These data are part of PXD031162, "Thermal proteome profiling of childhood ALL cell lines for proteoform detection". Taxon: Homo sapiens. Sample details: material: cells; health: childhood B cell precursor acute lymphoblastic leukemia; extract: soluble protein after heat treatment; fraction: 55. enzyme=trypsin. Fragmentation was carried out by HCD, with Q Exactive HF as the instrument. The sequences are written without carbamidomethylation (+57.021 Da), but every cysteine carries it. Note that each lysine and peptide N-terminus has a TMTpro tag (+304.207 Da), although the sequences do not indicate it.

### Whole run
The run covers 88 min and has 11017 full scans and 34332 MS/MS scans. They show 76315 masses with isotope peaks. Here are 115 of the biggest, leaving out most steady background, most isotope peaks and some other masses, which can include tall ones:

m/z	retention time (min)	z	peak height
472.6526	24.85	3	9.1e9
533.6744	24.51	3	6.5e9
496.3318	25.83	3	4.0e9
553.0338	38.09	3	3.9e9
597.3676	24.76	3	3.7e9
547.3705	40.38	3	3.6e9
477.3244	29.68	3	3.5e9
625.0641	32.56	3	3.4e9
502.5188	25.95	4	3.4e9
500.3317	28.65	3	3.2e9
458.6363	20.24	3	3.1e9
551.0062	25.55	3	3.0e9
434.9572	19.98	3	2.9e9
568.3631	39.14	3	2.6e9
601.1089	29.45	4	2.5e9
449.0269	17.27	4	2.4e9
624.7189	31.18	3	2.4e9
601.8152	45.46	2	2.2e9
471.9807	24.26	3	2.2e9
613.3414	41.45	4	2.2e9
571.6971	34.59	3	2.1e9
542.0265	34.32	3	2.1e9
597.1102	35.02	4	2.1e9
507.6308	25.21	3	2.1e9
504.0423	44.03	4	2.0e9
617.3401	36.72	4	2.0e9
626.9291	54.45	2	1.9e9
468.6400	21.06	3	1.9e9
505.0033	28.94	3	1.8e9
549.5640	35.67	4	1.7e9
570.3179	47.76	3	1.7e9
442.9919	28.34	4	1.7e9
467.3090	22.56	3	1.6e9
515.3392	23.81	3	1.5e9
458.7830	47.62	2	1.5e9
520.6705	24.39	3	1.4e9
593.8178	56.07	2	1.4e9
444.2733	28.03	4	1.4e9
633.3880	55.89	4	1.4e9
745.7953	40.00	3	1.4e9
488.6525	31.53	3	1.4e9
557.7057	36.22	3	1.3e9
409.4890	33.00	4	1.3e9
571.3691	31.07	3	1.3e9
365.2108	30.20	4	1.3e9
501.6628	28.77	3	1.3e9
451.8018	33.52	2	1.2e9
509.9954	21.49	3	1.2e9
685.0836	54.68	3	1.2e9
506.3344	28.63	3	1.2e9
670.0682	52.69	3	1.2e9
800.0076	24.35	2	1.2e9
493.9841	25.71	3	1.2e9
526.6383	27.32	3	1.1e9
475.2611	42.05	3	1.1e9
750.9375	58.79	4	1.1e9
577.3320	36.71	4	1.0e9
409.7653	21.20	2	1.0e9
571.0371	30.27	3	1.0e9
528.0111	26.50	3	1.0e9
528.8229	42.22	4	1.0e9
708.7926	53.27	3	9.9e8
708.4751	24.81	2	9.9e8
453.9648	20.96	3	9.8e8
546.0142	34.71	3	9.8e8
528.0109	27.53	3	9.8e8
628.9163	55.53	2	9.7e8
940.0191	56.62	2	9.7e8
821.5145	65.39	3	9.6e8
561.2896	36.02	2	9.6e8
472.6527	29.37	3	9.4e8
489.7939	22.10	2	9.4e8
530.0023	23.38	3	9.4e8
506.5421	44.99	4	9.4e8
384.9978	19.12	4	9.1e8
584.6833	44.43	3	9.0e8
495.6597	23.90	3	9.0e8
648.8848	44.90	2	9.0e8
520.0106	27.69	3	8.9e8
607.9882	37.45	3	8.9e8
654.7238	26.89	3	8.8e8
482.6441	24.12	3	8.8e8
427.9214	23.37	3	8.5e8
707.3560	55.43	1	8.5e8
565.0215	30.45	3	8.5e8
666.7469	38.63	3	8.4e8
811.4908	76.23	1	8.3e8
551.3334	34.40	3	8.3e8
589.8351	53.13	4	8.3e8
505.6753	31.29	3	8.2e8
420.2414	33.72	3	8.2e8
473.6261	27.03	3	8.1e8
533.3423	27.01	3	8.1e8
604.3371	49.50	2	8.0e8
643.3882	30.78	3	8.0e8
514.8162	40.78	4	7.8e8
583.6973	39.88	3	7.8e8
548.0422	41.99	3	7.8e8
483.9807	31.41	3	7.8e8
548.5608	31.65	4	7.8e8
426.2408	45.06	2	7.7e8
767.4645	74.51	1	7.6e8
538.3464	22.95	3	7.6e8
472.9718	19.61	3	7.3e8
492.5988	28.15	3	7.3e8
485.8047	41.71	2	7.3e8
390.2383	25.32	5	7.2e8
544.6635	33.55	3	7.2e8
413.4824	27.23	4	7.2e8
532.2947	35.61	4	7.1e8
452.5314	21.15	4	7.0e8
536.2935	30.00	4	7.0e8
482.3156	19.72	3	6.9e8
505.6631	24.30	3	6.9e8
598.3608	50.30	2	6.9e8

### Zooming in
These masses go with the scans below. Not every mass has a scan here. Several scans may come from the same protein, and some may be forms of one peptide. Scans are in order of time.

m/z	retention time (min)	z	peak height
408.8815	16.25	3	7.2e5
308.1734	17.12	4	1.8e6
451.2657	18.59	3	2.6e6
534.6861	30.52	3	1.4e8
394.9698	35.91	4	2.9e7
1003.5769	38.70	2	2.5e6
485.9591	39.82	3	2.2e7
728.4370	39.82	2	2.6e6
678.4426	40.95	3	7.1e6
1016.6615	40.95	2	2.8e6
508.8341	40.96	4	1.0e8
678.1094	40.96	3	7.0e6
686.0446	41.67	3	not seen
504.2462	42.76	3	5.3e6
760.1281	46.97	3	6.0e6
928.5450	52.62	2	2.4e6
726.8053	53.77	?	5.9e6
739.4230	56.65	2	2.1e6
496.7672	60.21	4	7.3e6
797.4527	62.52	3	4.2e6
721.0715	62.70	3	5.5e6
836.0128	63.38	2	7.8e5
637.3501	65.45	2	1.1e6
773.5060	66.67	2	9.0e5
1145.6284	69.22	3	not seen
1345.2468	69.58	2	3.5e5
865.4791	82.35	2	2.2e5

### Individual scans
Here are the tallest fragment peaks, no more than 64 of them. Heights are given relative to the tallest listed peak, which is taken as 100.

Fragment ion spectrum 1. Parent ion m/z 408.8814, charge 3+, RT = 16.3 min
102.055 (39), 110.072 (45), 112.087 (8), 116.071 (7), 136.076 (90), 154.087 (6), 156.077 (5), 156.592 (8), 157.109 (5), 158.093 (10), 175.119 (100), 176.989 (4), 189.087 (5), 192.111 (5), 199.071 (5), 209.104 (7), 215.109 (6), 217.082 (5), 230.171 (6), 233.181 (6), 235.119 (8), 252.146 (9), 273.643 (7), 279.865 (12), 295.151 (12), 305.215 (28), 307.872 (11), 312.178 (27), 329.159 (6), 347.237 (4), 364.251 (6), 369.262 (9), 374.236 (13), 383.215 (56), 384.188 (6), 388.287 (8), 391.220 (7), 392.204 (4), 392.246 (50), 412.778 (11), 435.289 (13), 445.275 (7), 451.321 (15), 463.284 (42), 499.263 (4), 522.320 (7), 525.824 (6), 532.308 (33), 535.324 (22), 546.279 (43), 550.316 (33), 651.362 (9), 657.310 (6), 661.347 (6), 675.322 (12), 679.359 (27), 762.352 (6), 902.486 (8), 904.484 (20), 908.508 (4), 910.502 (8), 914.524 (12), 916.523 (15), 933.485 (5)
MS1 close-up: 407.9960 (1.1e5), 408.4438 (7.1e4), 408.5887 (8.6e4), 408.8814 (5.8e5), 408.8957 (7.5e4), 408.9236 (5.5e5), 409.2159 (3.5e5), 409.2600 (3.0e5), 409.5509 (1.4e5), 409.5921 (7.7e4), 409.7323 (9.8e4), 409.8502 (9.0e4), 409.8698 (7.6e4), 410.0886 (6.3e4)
Matched peaks:
175.119 → y1 +R
312.178 → y2 +H
156.592 → y2(2+)
383.215 → y3 +A
192.111 → y3(2+)
546.279 → y4 +Y
273.643 → y4(2+)
675.322 → y5 +E
762.352 → y6 +S
392.246 → b1 +S
463.284 → b2 +A
550.316 → b3 +S
679.359 → b4 +E
157.109 → y1-H2O
158.093 → y1-NH3
295.151 → y2-NH3
657.310 → y5-H2O
329.159 → y5-H2O(2+)
445.275 → b2-H2O
532.308 → b3-H2O
661.347 → b4-H2O
364.251 → a1
435.289 → a2
522.320 → a3
651.362 → a4
189.087 → int. SE-CO
199.071 → int. SE-H2O
209.104 → int. AH
217.082 → int. SE
102.055 → imm(E)
110.072 → imm(H)
112.087 → imm(R-NH3)
136.076 → imm(Y)
305.215 → intact tag
Peptide matches: {"SASEYAHR": "99%"}

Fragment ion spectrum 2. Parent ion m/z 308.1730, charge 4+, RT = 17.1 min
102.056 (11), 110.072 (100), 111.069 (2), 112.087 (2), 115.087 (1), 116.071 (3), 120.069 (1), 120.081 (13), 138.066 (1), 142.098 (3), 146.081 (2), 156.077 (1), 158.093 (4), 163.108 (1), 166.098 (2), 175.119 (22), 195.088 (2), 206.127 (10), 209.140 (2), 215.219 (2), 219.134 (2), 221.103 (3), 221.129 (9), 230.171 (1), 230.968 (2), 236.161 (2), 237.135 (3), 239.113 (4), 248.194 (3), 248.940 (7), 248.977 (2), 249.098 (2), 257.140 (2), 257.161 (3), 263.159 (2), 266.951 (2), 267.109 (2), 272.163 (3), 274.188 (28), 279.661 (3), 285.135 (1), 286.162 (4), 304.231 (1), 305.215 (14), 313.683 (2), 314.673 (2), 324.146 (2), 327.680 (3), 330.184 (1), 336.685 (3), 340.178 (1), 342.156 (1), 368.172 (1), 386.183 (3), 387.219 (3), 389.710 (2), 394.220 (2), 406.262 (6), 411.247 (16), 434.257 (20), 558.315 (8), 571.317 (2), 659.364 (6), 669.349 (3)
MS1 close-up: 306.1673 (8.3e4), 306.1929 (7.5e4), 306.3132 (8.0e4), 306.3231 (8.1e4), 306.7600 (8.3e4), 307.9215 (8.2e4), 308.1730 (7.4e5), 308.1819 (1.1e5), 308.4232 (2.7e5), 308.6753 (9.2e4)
Matched peaks:
175.119 → y1 +R
274.188 → y2 +V
411.247 → y3 +H
206.127 → y3(2+)
558.315 → y4 +F
279.661 → y4(2+)
659.364 → y5 +T
330.184 → y5(2+)
434.257 → b1 +E
571.317 → b2 +H
286.162 → b2(2+)
336.685 → b3(2+) +T
158.093 → y1-NH3
257.161 → y2-NH3
394.220 → y3-NH3
389.710 → y6-H2O(2+)
327.680 → b3-H2O(2+)
406.262 → a1
209.140 → int. HV-CO
221.103 → int. HT-H2O
237.135 → int. HV
239.113 → int. HT
257.140 → int. FH-CO
285.135 → int. FH
368.172 → int. HTF-H2O
386.183 → int. HTF
102.056 → imm(E)
110.072 → imm(H)
112.087 → imm(R-NH3)
120.081 → imm(F)
305.215 → intact tag
Peptide matches: {"EHTFHVR": "99%"}

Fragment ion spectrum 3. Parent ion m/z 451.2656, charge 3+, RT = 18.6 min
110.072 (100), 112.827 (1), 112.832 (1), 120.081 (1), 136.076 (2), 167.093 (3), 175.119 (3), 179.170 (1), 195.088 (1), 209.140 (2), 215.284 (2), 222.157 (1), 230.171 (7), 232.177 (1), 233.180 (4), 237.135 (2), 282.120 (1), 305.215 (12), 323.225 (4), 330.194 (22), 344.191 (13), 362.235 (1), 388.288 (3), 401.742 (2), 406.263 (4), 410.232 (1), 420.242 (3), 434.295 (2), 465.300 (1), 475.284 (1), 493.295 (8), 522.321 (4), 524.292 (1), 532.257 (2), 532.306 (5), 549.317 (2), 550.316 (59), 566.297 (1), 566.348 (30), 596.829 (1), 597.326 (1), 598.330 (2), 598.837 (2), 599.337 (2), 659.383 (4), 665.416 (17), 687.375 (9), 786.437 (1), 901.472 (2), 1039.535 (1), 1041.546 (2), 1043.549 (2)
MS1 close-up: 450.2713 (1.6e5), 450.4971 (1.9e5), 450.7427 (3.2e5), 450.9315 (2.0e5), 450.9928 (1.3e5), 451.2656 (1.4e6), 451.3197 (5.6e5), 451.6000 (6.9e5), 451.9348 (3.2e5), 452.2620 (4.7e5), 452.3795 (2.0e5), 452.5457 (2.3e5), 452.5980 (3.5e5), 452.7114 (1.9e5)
Matched peaks:
566.348 → y2 +DK
665.416 → y3 +V
401.742 → y4(2+) +H
406.263 → b1 +T
493.295 → b2 +S
550.316 → b3 +G
687.375 → b4 +H
344.191 → b4(2+)
786.437 → b5 +V
901.472 → b6 +D
434.295 → y1-NH3
549.317 → y2-NH3
475.284 → b2-H2O
532.306 → b3-H2O
465.300 → a2
522.321 → a3
659.383 → a4
167.093 → int. GH-CO
195.088 → int. GH
209.140 → int. HV-CO
237.135 → int. HV
282.120 → int. SGH
110.072 → imm(H)
305.215 → intact tag
Peptide matches: {"TSGHVDK": "99%"}

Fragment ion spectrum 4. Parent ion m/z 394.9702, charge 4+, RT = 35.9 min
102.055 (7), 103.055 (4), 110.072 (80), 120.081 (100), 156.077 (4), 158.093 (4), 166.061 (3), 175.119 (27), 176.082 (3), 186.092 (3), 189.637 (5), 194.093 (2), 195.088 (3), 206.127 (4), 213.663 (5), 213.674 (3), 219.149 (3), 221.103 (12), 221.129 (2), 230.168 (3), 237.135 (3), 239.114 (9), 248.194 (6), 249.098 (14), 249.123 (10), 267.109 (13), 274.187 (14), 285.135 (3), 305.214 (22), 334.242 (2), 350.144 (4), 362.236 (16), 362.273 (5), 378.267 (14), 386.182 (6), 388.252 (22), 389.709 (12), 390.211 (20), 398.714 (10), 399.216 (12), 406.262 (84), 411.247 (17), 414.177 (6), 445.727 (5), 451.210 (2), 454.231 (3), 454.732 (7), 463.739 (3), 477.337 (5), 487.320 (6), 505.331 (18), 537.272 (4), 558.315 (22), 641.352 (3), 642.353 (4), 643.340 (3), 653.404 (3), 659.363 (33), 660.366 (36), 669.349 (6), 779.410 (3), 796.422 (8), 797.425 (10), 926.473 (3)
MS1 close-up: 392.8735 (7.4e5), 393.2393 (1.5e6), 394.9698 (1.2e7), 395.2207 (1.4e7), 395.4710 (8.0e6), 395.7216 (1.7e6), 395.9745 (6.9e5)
Relative to scan 2, this peptide measures about 347.19 Da heavier. Recurring here: scan 2's y1, y2, y3, y3(2+), y4 and y5.
Matched peaks:
175.119 → y1 +R
274.187 → y2 +V
411.247 → y3 +H
206.127 → y3(2+)
558.315 → y4 +F
659.363 → y5 +T
796.422 → y6 +H
398.714 → y6(2+)
406.262 → b1 +T
505.331 → b2 +V
158.093 → y1-NH3
641.352 → y5-H2O
389.709 → y6-H2O(2+)
454.231 → y7-H2O(2+)
487.320 → b2-H2O
643.340 → b8-H2O(2+)
378.267 → a1
477.337 → a2
221.103 → int. HT-H2O
221.129 → int. TF-CO
237.135 → int. HV
239.114 → int. HT
249.098 → int. EH-H2O
249.123 → int. TF
267.109 → int. EH
285.135 → int. FH
386.182 → int. HTF
414.177 → int. FEH
102.055 → imm(E)
110.072 → imm(H)
120.081 → imm(F)
305.214 → intact tag
Peptide matches: {"TVFEHTFHVR": "99%"}

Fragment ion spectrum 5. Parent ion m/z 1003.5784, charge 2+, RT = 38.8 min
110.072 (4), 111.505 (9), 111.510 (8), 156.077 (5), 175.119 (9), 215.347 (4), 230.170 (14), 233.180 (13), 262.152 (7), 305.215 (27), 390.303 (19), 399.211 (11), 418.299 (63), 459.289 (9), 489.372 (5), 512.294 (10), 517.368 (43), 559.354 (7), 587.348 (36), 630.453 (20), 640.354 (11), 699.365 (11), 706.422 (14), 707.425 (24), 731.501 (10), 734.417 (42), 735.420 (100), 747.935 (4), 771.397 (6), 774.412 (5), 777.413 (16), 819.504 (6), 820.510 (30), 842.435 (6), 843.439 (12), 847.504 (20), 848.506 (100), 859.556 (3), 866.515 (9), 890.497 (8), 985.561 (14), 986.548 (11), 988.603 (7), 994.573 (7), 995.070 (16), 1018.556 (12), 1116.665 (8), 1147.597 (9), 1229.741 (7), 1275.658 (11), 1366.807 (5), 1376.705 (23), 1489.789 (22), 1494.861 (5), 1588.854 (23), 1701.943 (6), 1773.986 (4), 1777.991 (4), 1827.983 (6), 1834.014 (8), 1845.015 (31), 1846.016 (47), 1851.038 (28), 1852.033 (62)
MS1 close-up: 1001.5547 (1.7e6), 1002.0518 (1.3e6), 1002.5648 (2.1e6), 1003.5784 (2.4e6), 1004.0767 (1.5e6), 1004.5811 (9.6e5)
Matched peaks:
175.119 → y1 +R
262.152 → y2 +S
399.211 → y3 +H
512.294 → y4 +L
640.354 → y5 +Q
777.413 → y6 +H
890.497 → y7 +L
1018.556 → y8 +Q
1147.597 → y9 +E
1275.658 → y10 +Q
1376.705 → y11 +T
1489.789 → y12 +L
1588.854 → y13 +V
418.299 → b1 +L
517.368 → b2 +V
630.453 → b3 +L
731.501 → b4 +T
859.556 → b5 +Q
988.603 → b6 +E
1116.665 → b7 +Q
1229.741 → b8 +L
1366.807 → b9 +H
1494.861 → b10 +Q
747.935 → b10(2+)
390.303 → a1
489.372 → a2
994.573 → precursor-H2O(2+)
995.070 → precursor-NH3(2+)
110.072 → imm(H)
305.215 → intact tag
Peptide matches: {"LVLTQEQLHQLHSR": "99%"}

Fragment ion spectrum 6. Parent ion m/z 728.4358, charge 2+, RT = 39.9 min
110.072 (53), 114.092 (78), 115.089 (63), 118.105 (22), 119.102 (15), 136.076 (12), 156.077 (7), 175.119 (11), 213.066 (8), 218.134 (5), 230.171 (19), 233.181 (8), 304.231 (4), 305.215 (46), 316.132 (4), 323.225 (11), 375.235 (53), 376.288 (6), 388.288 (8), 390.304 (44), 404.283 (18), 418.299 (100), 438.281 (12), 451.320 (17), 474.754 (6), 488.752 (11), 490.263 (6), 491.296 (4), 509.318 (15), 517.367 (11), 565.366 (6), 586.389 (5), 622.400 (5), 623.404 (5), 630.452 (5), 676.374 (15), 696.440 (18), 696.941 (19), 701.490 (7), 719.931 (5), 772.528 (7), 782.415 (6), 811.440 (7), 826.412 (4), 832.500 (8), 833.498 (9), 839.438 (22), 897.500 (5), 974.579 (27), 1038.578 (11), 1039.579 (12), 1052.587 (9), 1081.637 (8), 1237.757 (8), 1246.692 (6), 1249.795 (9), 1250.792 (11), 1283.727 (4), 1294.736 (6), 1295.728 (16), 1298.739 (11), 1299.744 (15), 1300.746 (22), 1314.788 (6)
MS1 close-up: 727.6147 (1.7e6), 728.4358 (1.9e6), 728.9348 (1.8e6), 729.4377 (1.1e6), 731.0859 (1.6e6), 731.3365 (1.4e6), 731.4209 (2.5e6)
Matched peaks:
175.119 → y1 +R
375.235 → y3 +SL
490.263 → y4 +N[+0.9840]
826.412 → y8
1052.587 → y10 +LI
404.283 → b1 +V
517.367 → b2 +L
630.452 → b3 +I
701.490 → b4 +A
772.528 → b5 +A
1081.637 → b8 +HGN[+0.9840]
376.288 → a1
110.072 → imm(H)
305.215 → intact tag
Peptide matches: {"VLIAAHGN[+0.9840]SLR": "99%"}

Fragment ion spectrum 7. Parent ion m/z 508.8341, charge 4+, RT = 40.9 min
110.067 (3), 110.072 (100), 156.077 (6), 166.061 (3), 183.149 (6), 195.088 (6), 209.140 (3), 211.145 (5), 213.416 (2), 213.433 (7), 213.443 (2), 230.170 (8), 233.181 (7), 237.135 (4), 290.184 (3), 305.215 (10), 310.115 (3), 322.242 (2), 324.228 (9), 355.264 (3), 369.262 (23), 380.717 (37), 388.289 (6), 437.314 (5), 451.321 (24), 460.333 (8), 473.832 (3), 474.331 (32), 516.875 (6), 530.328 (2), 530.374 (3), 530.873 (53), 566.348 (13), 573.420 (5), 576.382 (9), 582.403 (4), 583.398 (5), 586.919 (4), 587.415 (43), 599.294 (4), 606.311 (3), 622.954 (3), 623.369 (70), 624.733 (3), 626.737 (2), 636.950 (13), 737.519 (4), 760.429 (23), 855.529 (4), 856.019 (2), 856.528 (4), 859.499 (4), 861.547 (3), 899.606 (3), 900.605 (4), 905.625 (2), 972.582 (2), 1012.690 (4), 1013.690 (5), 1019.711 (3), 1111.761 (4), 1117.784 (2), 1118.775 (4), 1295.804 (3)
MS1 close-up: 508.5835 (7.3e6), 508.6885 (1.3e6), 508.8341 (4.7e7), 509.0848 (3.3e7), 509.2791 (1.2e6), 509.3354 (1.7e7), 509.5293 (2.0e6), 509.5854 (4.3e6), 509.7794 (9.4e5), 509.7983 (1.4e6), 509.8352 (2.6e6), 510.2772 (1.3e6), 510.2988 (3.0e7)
Matched peaks:
451.321 → y1 +K
566.348 → y2 +D
623.369 → y3 +G
760.429 → y4 +H
380.717 → y4(2+)
859.499 → y5 +V
972.582 → y6 +L
1295.804 → y9 +PIL
737.519 → b1 +K
369.262 → b1(2+)
474.331 → b3(2+) +PI
530.873 → b4(2+) +L
587.415 → b5(2+) +L
636.950 → b6(2+) +V
183.149 → int. PI-CO
195.088 → int. HG
209.140 → int. VH-CO
211.145 → int. PI
237.135 → int. VH
310.115 → int. HGD
324.228 → int. PIL
437.314 → int. PILL
110.072 → imm(H)
305.215 → intact tag
Peptide matches: {"KPILLVHGDK": "99%"}

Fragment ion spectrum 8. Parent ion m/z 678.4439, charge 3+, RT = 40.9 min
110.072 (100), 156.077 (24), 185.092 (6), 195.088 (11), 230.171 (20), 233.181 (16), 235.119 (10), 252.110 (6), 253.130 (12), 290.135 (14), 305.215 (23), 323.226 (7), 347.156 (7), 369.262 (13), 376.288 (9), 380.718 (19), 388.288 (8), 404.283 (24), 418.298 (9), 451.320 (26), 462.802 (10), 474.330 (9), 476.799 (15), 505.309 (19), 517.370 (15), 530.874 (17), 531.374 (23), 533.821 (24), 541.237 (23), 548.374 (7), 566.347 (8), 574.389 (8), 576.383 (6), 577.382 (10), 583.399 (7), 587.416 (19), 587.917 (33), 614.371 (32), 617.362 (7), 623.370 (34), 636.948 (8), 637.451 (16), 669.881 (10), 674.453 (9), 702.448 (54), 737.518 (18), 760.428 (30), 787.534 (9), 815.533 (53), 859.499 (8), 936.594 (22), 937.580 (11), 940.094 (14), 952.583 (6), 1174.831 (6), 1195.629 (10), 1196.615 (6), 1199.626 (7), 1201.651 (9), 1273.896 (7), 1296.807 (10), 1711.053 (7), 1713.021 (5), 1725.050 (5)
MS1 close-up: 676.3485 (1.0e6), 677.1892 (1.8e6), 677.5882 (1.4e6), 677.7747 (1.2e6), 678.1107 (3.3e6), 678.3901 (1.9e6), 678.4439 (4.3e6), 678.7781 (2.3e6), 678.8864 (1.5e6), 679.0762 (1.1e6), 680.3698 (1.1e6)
Matched peaks:
451.320 → y1 +K
566.347 → y2 +D
623.370 → y3 +G
760.428 → y4 +H
380.718 → y4(2+)
859.499 → y5 +V
737.518 → b1 +K
369.262 → b1(2+)
474.330 → b3(2+) +PI
530.874 → b4(2+) +L
587.416 → b5(2+) +L
636.948 → b6(2+) +V
110.072 → imm(H)
305.215 → intact tag
531.374 → b4(2+) M+1
587.917 → b5(2+) M+1
637.451 → b6(2+) M+1
Peptide matches: {"KPILLVHGDK with an M+1 precursor": "99%"}

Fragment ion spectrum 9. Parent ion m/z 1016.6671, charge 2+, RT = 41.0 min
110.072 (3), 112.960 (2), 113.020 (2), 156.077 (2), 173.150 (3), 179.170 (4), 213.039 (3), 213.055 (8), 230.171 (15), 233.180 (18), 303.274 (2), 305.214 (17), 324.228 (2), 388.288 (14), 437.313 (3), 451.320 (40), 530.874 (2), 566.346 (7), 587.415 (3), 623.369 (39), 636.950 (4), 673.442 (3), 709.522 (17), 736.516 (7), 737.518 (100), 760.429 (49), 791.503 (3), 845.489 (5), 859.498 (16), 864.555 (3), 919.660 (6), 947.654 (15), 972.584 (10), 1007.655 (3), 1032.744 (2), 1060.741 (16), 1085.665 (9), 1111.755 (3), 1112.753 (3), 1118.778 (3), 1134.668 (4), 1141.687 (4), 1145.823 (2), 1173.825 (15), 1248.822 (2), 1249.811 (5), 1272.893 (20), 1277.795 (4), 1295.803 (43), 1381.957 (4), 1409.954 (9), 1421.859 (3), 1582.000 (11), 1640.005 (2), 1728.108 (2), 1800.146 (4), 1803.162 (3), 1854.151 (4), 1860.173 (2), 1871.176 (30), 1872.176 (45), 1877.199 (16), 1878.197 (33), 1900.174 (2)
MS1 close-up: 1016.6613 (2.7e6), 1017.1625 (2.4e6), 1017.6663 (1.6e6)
The same neutral mass as scan 7, at another charge and at about the same time. Recurring here: that scan's b6(2+), y1, y2, y3, y4, y5, y6 and y9.
Matched peaks:
451.320 → y1 +K
566.346 → y2 +D
623.369 → y3 +G
760.429 → y4 +H
859.498 → y5 +V
972.584 → y6 +L
1085.665 → y7 +L
1295.803 → y9 +PI
737.518 → b1 +K
947.654 → b3 +PI
1060.741 → b4 +L
1173.825 → b5 +L
587.415 → b5(2+)
1272.893 → b6 +V
636.950 → b6(2+)
1409.954 → b7 +H
1582.000 → b9 +GD
791.503 → b9(2+)
1277.795 → y9-H2O
709.522 → a1
919.660 → a3
1032.744 → a4
1145.823 → a5
1381.957 → a7
1007.655 → precursor-H2O(2+)
324.228 → int. PIL
437.313 → int. PILL
673.442 → int. PILLVH
110.072 → imm(H)
305.214 → intact tag
Peptide matches: {"KPILLVHGDK": "90%"}

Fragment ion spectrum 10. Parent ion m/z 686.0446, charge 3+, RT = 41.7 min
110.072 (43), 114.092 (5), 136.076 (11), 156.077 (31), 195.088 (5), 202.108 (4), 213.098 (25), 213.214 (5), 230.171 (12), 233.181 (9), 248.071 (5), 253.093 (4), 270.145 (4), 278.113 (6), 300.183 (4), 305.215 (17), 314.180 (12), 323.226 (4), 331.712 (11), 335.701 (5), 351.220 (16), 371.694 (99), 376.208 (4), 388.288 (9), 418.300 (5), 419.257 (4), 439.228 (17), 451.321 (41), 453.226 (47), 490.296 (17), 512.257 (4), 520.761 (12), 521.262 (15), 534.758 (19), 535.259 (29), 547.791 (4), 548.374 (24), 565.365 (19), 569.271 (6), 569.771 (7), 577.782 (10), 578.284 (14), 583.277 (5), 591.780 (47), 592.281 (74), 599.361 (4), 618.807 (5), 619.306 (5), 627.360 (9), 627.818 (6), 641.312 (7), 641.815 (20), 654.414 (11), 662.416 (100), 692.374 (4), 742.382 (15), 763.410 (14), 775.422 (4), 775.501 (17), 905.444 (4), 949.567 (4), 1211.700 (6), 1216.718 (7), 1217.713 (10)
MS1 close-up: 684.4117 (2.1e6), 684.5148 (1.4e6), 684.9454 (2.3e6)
Matched peaks:
451.321 → y1 +K
565.365 → y2 +N
662.416 → y3 +P
331.712 → y3(2+)
775.501 → y4 +L
419.257 → b2 +GG
490.296 → b3 +A
627.360 → b4 +H
314.180 → b4(2+)
742.382 → b5 +D
371.694 → b5(2+)
905.444 → b6 +Y
453.226 → b6(2+)
534.758 → b7(2+) +Y
591.780 → b8(2+) +N
641.312 → b9(2+) +V
599.361 → a4
253.093 → int. HD
278.113 → int. YN
110.072 → imm(H)
136.076 → imm(Y)
305.215 → intact tag
Peptide matches: {"GGAHDYYNVLPNK": "99%"}

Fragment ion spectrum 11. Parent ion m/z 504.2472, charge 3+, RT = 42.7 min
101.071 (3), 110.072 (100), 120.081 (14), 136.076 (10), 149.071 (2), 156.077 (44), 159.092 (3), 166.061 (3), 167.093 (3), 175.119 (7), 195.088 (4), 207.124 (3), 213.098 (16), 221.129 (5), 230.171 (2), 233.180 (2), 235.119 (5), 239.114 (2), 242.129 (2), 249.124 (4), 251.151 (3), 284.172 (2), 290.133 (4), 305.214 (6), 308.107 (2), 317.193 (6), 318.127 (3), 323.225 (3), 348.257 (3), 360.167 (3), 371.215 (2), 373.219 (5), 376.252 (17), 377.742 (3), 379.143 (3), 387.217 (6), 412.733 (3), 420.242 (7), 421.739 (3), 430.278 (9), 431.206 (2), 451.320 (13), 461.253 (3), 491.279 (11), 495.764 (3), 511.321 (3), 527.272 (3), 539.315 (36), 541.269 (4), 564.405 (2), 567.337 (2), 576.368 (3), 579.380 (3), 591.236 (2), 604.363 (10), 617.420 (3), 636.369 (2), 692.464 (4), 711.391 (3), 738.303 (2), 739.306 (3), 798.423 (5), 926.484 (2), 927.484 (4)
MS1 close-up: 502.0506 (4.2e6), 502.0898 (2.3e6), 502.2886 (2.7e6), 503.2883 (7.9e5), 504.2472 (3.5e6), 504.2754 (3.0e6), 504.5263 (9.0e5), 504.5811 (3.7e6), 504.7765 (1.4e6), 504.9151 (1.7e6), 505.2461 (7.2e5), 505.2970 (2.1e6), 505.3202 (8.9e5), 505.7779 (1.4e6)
Matched peaks:
156.077 → y1 +H
213.098 → y2 +G
360.167 → y3 +F
431.206 → y4 +A
591.236 → y5 +C
738.303 → y6 +F
376.252 → b1 +A
539.315 → b2 +Y
636.369 → b3 +P
387.217 → b4(2+) +H
195.088 → y2-H2O
348.257 → a1
511.321 → a2
207.124 → int. PH-CO
235.119 → int. PH
308.107 → int. FC
379.143 → int. FCA
110.072 → imm(H)
120.081 → imm(F)
136.076 → imm(Y)
305.214 → intact tag
Peptide matches: {"AYPHFCAFGH": "99%"}

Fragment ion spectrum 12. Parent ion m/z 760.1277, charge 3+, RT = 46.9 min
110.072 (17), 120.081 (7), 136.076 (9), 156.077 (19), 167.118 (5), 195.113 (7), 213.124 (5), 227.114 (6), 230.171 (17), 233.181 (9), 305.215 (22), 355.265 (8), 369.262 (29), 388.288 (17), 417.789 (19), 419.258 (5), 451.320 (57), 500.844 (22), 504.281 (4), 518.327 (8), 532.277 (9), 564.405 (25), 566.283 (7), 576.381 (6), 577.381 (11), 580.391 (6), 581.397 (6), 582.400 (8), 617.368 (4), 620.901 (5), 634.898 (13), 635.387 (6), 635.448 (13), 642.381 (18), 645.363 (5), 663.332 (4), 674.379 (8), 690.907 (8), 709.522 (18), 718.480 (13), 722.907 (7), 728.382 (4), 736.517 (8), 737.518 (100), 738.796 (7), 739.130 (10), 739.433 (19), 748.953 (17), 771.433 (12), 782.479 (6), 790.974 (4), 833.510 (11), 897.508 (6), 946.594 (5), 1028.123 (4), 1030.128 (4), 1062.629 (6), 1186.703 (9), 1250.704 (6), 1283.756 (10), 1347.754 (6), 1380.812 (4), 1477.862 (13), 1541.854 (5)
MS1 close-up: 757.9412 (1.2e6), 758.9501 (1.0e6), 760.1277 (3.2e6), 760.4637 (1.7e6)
Matched peaks:
451.320 → y1 +K
564.405 → y2 +I
635.448 → y3 +A
782.479 → y4 +M[+15.9949]
897.508 → y5 +D
1250.704 → y8 +PE[+14.0157]L
1347.754 → y9 +P
674.379 → y9(2+)
722.907 → y10(2+) +P
1541.854 → y11 +P
771.433 → y11(2+)
737.518 → b1 +K
369.262 → b1(2+)
417.789 → b2(2+) +P
634.898 → b6(2+)
748.953 → b8(2+) +LD
718.480 → y4-CH4SO
833.510 → y5-CH4SO
946.594 → y6-CH4SO
1186.703 → y8-CH4SO
1283.756 → y9-CH4SO
642.381 → y9-CH4SO(2+)
1380.812 → y10-CH4SO
690.907 → y10-CH4SO(2+)
1477.862 → y11-CH4SO
739.433 → y11-CH4SO(2+)
709.522 → a1
738.796 → precursor-CH4SO(3+)
167.118 → int. PP-CO
195.113 → int. PP
532.277 → int. PPPPE[+14.0157]
566.283 → int. PPE[+14.0157]LD
645.363 → int. PPPPE[+14.0157]L
663.332 → int. PPPE[+14.0157]LD
305.215 → intact tag
739.130 → precursor-CH4SO(3+) M+1
Peptide matches: {"KPPPPE[+14.0157]LDM[+15.9949]AIK": "85%", "something else": "15%"}

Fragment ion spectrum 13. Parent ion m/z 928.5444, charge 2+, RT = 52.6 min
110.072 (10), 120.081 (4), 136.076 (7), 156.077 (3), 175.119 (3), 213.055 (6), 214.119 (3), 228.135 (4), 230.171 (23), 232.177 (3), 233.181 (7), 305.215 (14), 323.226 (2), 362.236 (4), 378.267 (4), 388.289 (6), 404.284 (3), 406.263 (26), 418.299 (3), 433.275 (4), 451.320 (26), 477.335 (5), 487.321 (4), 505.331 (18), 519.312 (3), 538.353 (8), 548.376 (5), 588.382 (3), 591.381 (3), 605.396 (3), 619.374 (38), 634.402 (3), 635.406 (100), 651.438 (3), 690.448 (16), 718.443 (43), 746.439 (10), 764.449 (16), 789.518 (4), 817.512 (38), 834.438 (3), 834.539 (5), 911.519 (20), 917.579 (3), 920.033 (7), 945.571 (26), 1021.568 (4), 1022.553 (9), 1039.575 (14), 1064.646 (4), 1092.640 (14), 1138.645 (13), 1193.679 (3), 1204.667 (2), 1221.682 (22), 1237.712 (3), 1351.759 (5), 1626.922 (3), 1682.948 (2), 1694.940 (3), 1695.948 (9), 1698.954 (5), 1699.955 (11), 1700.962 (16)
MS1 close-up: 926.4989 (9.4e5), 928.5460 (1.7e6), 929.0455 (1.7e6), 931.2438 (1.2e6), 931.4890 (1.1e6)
Matched peaks:
451.320 → y1 +K
538.353 → y2 +S
635.406 → y3 +P
764.449 → y4 +E
911.519 → y5 +F
1039.575 → y6 +Q
1138.645 → y7 +V
1237.712 → y8 +V
1351.759 → y9 +N
406.263 → b1 +T
505.331 → b2 +V
619.374 → b3 +N
718.443 → b4 +V
817.512 → b5 +V
945.571 → b6 +Q
1092.640 → b7 +F
1221.682 → b8 +E
746.439 → y4-H2O
1021.568 → y6-H2O
1022.553 → y6-NH3
487.321 → b2-H2O
1204.667 → b8-NH3
378.267 → a1
477.335 → a2
591.381 → a3
690.448 → a4
789.518 → a5
917.579 → a6
1064.646 → a7
1193.679 → a8
920.033 → precursor-NH3(2+)
214.119 → int. VN
228.135 → int. VQ
120.081 → imm(F)
305.215 → intact tag
Peptide matches: {"TVNVVQFEPSK": "99%"}

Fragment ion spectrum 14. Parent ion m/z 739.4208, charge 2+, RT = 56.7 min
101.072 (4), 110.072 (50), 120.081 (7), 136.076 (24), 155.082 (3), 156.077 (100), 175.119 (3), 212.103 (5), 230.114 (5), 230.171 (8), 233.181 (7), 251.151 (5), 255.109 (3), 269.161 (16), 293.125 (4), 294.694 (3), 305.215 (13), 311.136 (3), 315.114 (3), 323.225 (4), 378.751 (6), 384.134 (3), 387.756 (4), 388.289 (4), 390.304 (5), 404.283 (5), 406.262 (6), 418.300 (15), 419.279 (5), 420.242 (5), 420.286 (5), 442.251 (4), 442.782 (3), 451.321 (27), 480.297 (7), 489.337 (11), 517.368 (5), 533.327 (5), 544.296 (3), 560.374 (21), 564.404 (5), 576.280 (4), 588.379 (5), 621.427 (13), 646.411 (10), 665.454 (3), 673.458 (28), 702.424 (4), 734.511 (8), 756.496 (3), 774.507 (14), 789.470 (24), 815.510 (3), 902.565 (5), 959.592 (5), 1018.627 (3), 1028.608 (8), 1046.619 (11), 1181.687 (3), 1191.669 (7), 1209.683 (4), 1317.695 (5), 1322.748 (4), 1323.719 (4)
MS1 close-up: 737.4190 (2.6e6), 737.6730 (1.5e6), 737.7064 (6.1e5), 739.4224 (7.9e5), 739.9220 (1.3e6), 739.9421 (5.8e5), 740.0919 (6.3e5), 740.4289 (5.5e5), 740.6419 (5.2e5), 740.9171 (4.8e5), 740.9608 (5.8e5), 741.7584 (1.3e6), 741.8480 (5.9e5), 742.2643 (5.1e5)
Matched peaks:
156.077 → y1 +H
269.161 → y2 +L
576.280 → y5 +GSY
418.300 → b1 +L
489.337 → b2 +A
560.374 → b3 +A
673.458 → b4 +L
774.507 → b5 +T
902.565 → b6 +Q
959.592 → b7 +G
1046.619 → b8 +S
1209.683 → b9 +Y
251.151 → y2-H2O
756.496 → b5-H2O
1028.608 → b8-H2O
1191.669 → b9-H2O
390.304 → a1
1018.627 → a8
1181.687 → a9
212.103 → int. TQ-H2O
230.114 → int. TQ
101.072 → imm(Q)
110.072 → imm(H)
136.076 → imm(Y)
305.215 → intact tag
Peptide matches: {"LAALTQGSYLH": "99%"}

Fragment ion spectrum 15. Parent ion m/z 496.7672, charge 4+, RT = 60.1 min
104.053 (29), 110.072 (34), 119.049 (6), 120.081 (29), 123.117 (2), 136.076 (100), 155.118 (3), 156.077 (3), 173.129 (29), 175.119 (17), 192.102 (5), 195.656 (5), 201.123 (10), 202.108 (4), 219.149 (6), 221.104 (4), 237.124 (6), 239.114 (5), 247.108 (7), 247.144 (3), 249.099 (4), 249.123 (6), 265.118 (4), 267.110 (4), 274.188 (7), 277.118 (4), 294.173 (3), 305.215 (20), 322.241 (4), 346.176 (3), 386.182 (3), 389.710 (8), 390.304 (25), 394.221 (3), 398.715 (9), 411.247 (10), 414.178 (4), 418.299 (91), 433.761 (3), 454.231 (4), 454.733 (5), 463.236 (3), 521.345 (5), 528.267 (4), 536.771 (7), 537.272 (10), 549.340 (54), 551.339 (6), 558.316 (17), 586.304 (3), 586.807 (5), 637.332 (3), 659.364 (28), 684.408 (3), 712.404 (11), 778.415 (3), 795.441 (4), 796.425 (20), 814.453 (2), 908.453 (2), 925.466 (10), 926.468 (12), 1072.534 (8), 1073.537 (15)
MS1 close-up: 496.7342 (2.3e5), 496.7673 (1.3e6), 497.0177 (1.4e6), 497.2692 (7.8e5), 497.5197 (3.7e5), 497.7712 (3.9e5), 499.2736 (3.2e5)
Relative to scan 4, this peptide measures about 407.19 Da heavier. Shared peaks include scan 4's y1, y2, y3, y4, y5, y6 and y6(2+).
Matched peaks:
175.119 → y1 +R
274.188 → y2 +V
411.247 → y3 +H
558.316 → y4 +F
659.364 → y5 +T
796.425 → y6 +H
398.715 → y6(2+)
925.466 → y7 +E
463.236 → y7(2+)
1072.534 → y8 +F
536.771 → y8(2+)
586.304 → y9(2+) +V
418.299 → b1 +I
549.340 → b2 +M
712.404 → b3 +Y
394.221 → y3-NH3
778.415 → y6-H2O
389.710 → y6-H2O(2+)
454.231 → y7-H2O(2+)
795.441 → b4-H2O
390.304 → a1
521.345 → a2
684.408 → a3
173.129 → int. TV-CO
201.123 → int. TV
219.149 → int. VF-CO
221.104 → int. HT-H2O
237.124 → int. YT-CO
239.114 → int. HT
247.108 → int. YT-H2O
247.144 → int. VF
249.099 → int. EH-H2O
249.123 → int. TF
265.118 → int. YT
267.110 → int. EH
277.118 → int. FE
386.182 → int. HTF
414.178 → int. FEH
104.053 → imm(M)
110.072 → imm(H)
120.081 → imm(F)
136.076 → imm(Y)
305.215 → intact tag
926.468 → y7 M+1
Peptide matches: {"IMYTVFEHTFHVR": "99%"}

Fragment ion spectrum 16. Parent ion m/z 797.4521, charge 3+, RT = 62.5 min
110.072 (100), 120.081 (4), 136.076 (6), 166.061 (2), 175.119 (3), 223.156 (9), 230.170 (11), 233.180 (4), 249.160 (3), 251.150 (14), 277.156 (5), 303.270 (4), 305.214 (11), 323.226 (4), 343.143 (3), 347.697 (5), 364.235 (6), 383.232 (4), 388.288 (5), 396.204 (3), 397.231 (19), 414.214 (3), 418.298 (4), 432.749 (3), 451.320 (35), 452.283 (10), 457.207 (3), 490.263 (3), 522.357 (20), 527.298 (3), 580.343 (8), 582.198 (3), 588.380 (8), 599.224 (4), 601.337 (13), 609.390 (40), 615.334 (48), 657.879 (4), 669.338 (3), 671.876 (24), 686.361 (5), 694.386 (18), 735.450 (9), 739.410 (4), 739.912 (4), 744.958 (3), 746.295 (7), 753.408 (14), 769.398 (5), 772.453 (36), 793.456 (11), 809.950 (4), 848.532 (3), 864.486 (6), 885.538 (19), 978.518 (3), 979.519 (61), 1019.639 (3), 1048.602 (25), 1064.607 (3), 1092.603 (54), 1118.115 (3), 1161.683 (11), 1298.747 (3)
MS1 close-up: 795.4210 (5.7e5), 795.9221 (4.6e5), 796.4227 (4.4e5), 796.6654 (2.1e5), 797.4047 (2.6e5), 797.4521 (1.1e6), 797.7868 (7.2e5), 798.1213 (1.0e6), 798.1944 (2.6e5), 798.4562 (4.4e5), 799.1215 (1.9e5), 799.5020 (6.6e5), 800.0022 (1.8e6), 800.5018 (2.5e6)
Matched peaks:
451.320 → y1 +K
522.357 → y2 +A
609.390 → y3 +S
772.453 → y4 +Y
885.538 → y5 +L
1048.602 → y6 +Y
1161.683 → y7 +L
1298.747 → y8 +H
452.283 → b1 +F
580.343 → b2 +Q
694.386 → b3 +N
793.456 → b4 +V
864.486 → b5 +A
979.519 → b6 +D
1092.603 → b7 +L
615.334 → b8(2+) +H
671.876 → b9(2+) +L
753.408 → b10(2+) +Y
809.950 → b11(2+) +L
1064.607 → a7
223.156 → int. LH-CO
249.160 → int. LY-CO
251.150 → int. LH
277.156 → int. LY
364.235 → int. LHL
414.214 → int. HLY
527.298 → int. LHLY
110.072 → imm(H)
120.081 → imm(F)
136.076 → imm(Y)
305.214 → intact tag
Peptide matches: {"FQNVADLHLYLYSAK": "99%"}

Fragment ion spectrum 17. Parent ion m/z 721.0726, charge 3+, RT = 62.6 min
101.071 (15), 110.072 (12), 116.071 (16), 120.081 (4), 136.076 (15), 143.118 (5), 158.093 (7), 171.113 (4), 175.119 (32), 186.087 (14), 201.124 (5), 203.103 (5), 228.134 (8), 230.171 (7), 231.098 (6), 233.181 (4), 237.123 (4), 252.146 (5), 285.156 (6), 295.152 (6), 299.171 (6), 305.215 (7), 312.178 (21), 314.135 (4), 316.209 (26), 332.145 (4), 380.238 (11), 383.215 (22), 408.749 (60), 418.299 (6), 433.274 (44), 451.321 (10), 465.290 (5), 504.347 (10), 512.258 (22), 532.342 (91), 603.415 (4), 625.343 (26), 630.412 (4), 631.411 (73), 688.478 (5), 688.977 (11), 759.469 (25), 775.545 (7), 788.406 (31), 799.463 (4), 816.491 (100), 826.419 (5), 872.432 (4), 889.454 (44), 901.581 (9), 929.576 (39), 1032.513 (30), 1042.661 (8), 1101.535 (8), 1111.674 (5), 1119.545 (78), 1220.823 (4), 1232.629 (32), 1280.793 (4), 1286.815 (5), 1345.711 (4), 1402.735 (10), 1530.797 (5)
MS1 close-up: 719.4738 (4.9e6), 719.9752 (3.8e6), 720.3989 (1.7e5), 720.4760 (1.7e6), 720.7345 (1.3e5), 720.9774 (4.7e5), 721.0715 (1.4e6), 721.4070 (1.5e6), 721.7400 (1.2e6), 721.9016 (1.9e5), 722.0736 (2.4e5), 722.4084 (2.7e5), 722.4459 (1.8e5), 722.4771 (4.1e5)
Matched peaks:
175.119 → y1 +R
312.178 → y2 +H
383.215 → y3 +A
512.258 → y4 +E
625.343 → y5 +L
788.406 → y6 +Y
889.454 → y7 +T
1032.513 → y8 +E[+14.0157]
1119.545 → y9 +S
1232.629 → y10 +L
1345.711 → y11 +L
1402.735 → y12 +G
1530.797 → y13 +Q
433.274 → b1 +Q
532.342 → b2 +V
631.411 → b3 +V
759.469 → b4 +Q
816.491 → b5 +G
929.576 → b6 +L
1042.661 → b7 +L
158.093 → y1-NH3
295.152 → y2-NH3
872.432 → y7-NH3
1101.535 → y9-H2O
799.463 → b5-NH3
1111.674 → b8-H2O
504.347 → a2
603.415 → a3
901.581 → a6
143.118 → int. GL-CO
171.113 → int. GL
186.087 → int. QG
201.124 → int. LS
203.103 → int. SE[+14.0157]-CO
228.134 → int. VQ
231.098 → int. SE[+14.0157]
285.156 → int. VQG
299.171 → int. QGL
314.135 → int. SE[+14.0157]T-H2O
332.145 → int. SE[+14.0157]T
101.071 → imm(Q)
110.072 → imm(H)
136.076 → imm(Y)
305.215 → intact tag
Peptide matches: {"QVVQGLLSE[+14.0157]TYLEAHR": "90%"}

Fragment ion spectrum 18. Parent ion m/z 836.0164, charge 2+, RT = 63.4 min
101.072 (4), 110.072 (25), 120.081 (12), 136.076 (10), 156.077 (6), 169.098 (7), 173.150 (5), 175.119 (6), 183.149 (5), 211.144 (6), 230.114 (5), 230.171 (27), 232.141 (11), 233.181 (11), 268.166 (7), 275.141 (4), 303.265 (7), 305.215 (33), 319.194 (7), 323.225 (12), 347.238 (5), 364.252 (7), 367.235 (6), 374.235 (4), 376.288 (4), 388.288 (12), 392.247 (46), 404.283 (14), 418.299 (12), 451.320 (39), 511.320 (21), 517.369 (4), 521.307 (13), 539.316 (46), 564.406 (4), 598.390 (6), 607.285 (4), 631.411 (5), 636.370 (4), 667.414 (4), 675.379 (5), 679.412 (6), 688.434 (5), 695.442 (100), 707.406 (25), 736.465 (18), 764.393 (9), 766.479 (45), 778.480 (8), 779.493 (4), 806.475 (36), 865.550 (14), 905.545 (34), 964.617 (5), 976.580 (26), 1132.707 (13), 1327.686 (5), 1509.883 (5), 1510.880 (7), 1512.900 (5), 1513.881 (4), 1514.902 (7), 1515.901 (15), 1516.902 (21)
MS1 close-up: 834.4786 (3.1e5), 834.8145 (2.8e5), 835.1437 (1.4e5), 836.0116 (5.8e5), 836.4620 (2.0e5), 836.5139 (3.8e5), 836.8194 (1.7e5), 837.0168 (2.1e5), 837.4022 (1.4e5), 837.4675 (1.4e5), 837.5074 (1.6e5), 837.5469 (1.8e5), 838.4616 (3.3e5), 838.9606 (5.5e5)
Matched peaks:
451.320 → y1 +K
598.390 → y2 +F
695.442 → y3 +P
766.479 → y4 +A
865.550 → y5 +V
964.617 → y6 +V
1132.707 → y8 +PA
392.247 → b1 +S
539.316 → b2 +F
636.370 → b3 +P
707.406 → b4 +A
806.475 → b5 +V
905.545 → b6 +V
976.580 → b7 +A
521.307 → b2-H2O
364.252 → a1
511.320 → a2
679.412 → a4
778.480 → a5
169.098 → int. PA
268.166 → int. PAV
367.235 → int. PAVV
120.081 → imm(F)
305.215 → intact tag
Peptide matches: {"SFPAVVAPFK": "90%"}

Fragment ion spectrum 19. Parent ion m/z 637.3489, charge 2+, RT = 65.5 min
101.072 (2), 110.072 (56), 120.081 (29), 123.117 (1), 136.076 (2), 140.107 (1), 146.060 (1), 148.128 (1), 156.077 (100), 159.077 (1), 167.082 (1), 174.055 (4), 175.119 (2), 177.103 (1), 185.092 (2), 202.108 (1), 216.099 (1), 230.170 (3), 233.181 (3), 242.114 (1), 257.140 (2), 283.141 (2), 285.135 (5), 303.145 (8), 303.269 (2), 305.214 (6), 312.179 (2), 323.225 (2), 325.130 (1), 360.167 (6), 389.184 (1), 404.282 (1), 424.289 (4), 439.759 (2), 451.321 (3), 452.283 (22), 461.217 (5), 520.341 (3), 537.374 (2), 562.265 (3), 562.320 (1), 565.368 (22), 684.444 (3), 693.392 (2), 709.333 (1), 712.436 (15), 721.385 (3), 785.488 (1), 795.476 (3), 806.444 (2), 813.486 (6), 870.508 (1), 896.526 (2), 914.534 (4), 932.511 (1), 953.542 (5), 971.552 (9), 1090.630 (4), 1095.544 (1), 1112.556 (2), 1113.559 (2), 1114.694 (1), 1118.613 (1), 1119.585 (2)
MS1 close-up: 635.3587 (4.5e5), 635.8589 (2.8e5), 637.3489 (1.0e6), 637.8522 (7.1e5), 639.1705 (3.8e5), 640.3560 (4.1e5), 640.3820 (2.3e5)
Matched peaks:
156.077 → y1 +H
303.145 → y2 +F
360.167 → y3 +G
461.217 → y4 +T
562.265 → y5 +T
709.333 → y6 +F
452.283 → b1 +F
565.368 → b2 +L
712.436 → b3 +F
813.486 → b4 +T
914.534 → b5 +T
971.552 → b6 +G
1118.613 → b7 +F
285.135 → y2-H2O
795.476 → b4-H2O
896.526 → b5-H2O
953.542 → b6-H2O
424.289 → a1
537.374 → a2
684.444 → a3
785.488 → a4
1090.630 → a7
159.077 → int. TG
110.072 → imm(H)
120.081 → imm(F)
305.214 → intact tag
Peptide matches: {"FLFTTGFH": "99%"}

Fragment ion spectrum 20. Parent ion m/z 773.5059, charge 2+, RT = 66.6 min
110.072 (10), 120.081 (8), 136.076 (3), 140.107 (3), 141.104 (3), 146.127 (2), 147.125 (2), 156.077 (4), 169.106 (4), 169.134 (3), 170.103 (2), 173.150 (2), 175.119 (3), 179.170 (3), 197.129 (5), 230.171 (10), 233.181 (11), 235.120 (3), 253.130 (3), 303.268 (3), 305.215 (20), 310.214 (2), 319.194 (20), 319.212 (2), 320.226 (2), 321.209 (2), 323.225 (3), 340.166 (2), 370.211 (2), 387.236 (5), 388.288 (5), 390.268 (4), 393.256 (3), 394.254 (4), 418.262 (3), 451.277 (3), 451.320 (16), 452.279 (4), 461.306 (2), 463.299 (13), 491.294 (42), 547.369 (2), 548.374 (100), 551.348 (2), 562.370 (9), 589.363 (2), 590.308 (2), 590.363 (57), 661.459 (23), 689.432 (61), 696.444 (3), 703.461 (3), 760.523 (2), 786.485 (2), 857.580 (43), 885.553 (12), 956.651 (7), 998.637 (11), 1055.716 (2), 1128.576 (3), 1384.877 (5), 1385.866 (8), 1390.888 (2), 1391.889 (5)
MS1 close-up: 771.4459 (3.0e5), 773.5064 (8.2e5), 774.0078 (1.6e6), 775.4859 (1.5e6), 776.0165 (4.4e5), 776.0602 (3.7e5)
Matched peaks:
451.320 → y1 +K
548.374 → y2 +P
661.459 → y3 +L
760.523 → y4 +V
857.580 → y5 +P
956.651 → y6 +V
1055.716 → y7 +V
491.294 → b1 +W
590.363 → b2 +V
689.432 → b3 +V
786.485 → b4 +P
885.553 → b5 +V
998.637 → b6 +L
463.299 → a1
562.370 → a2
169.134 → int. VP-CO
197.129 → int. VP
310.214 → int. PVL
305.215 → intact tag
Peptide matches: {"WVVPVLPK": "99%"}

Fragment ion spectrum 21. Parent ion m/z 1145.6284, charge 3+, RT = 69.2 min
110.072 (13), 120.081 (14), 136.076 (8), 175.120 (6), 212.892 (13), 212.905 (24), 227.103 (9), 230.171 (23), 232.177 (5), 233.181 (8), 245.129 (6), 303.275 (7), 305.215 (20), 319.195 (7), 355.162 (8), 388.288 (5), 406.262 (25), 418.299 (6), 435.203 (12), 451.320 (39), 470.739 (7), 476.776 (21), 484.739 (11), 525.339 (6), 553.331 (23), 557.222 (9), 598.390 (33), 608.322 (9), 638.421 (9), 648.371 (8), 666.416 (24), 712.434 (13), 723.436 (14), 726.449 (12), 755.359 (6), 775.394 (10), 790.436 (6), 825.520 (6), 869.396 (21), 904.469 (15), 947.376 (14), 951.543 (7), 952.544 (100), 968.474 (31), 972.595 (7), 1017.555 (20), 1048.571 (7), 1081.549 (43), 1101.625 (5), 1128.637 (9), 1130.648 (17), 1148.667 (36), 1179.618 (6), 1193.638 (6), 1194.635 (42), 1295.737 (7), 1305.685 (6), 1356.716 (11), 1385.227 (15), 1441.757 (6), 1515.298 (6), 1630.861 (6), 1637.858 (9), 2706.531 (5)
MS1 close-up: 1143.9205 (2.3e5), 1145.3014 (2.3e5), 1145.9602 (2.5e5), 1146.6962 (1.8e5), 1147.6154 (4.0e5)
Matched peaks:
451.320 → y1 +K
598.390 → y2 +F
712.434 → y3 +N
825.520 → y4 +L
972.595 → y5 +F
1128.637 → y17(2+)
1356.716 → y22(2+)
1385.227 → y23(2+) +G
1441.757 → y24(2+) +I
1515.298 → y25(2+) +F
406.262 → b1 +T
553.331 → b2 +F
666.416 → b3 +I
723.436 → b4 +G
1048.571 → b8
1179.618 → b9 +M
1305.685 → b22(2+)
525.339 → a2
638.421 → a3
120.081 → imm(F)
136.076 → imm(Y)
305.215 → intact tag
Peptide matches: {"TFIGPGGNMPGYLRPETAQ[+0.9840]GIFLNFK": "50%", "TFIGPGGNMPGYLRPETAQGIFLNFK with an M+1 precursor": "25%", "something else": "25%"}

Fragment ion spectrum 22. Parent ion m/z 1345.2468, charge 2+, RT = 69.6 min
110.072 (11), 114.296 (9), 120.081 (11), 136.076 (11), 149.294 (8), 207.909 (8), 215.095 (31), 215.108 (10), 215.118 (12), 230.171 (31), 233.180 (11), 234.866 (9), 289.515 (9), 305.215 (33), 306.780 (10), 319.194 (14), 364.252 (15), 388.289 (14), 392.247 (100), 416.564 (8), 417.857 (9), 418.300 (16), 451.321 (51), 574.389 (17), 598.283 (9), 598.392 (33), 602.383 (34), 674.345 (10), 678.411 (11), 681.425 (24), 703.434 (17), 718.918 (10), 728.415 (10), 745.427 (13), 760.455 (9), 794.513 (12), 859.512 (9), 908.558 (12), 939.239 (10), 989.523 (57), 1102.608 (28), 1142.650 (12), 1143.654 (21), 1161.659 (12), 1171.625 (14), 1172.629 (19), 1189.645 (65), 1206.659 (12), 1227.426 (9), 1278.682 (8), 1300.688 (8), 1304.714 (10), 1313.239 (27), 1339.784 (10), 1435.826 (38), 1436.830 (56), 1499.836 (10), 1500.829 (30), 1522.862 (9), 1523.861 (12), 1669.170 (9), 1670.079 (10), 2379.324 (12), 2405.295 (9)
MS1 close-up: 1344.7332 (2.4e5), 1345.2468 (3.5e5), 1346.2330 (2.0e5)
Matched peaks:
451.321 → y1 +K
598.392 → y2 +F
745.427 → y3 +M[+15.9949]
1206.659 → y7
1499.836 → y10 +PPV
392.247 → b1 +S
602.383 → b3 +PI
703.434 → b4 +T
760.455 → b5 +G
989.523 → b7 +ND
1102.608 → b8 +L
1189.645 → b9 +S
681.425 → y3-CH4SO
794.513 → y4-CH4SO
908.558 → y5-CH4SO
1142.650 → y7-CH4SO
1435.826 → y10-CH4SO
1522.862 → y11-CH4SO
1171.625 → b9-H2O
1172.629 → b9-NH3
364.252 → a1
574.389 → a3
598.283 → int. PITGND
120.081 → imm(F)
305.215 → intact tag
1143.654 → y7-CH4SO M+1
1436.830 → y10-CH4SO M+1
1500.829 → y10 M+1
1523.861 → y11-CH4SO M+1
Peptide matches: {"SPITGNDLSPPVSFNLM[+15.9949]FK with an M+1 precursor": "90%"}

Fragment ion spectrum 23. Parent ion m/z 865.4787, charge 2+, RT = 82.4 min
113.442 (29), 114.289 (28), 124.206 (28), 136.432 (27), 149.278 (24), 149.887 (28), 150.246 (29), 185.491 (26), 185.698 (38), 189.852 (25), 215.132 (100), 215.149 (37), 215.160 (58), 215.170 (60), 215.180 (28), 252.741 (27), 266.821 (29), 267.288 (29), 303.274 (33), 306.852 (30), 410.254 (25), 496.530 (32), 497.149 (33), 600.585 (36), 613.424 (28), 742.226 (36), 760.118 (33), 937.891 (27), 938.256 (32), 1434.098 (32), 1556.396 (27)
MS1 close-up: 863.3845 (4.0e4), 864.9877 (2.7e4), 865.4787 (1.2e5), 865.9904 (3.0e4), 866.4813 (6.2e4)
Matched peaks: -
Peptide matches: not identified

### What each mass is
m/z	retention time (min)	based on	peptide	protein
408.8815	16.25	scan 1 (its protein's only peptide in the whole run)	SASEYAHR	PLIN3 (rests on one peptide)
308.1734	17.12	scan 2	EHTFHVR	GARS1
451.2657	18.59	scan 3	TSGHVDK	GARS1
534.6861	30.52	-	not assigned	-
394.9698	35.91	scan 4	TVFEHTFHVR	GARS1
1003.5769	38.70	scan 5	LVLTQEQLHQLHSR	DCTN1
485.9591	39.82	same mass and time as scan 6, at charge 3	VLIAAHGN[+0.9840]SLR	PGAM1 (or a close relative)
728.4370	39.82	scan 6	VLIAAHGN[+0.9840]SLR	PGAM1 (or a close relative)
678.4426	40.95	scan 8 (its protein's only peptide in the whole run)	KPILLVHGDK with an M+1 precursor	TDP1 (rests on one peptide)
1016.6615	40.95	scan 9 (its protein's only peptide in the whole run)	KPILLVHGDK	TDP1 (rests on one peptide)
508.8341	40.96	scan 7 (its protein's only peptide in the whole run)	KPILLVHGDK	TDP1 (rests on one peptide)
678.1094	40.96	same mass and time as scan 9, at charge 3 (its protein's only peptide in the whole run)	KPILLVHGDK	TDP1 (rests on one peptide)
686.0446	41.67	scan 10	GGAHDYYNVLPNK	PM20D2
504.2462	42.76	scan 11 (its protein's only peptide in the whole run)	AYPHFCAFGH	NOS1 (rests on one peptide)
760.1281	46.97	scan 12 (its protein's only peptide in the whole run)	KPPPPE[+14.0157]LDM[+15.9949]AIK	C1orf52 (rests on one peptide)
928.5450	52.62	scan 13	TVNVVQFEPSK	GARS1
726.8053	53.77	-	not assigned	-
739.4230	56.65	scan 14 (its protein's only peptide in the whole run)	LAALTQGSYLH	TELO2 (rests on one peptide)
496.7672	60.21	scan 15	IMYTVFEHTFHVR	GARS1
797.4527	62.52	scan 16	FQNVADLHLYLYSAK	GARS1
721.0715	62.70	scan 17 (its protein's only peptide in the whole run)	QVVQGLLSE[+14.0157]TYLEAHR	MCM7 (rests on one peptide)
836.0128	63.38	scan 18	SFPAVVAPFK	GARS1
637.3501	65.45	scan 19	FLFTTGFH	USP9X (or a close relative)
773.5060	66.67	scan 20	WVVPVLPK	USP9X (or a close relative)
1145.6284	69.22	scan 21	TFIGPGGNMPGYLRPETAQ[+0.9840]GIFLNFK (uncertain)	GARS1, if the peptide is right
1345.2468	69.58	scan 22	SPITGNDLSPPVSFNLM[+15.9949]FK with an M+1 precursor	GARS1
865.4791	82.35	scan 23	not assigned	-

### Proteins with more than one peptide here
- Scans 2, 3, 4, 13, 15, 16, 18 and 22: 8 peptides of Glycine--tRNA ligase (GARS1, P41250). These scans cover residues 191-197, 265-283, 365-379, 491-501, 584-596 and 606-615 of its 739 residues. Scan 21 may belong here too.
- Scans 19 and 20: 2 peptides of Ubiquitin carboxyl-terminal hydrolase 9X (USP9X, Q93008). These scans cover residues 84-91 and 2051-2058 of its 2554 residues. Each could also come from a close relative.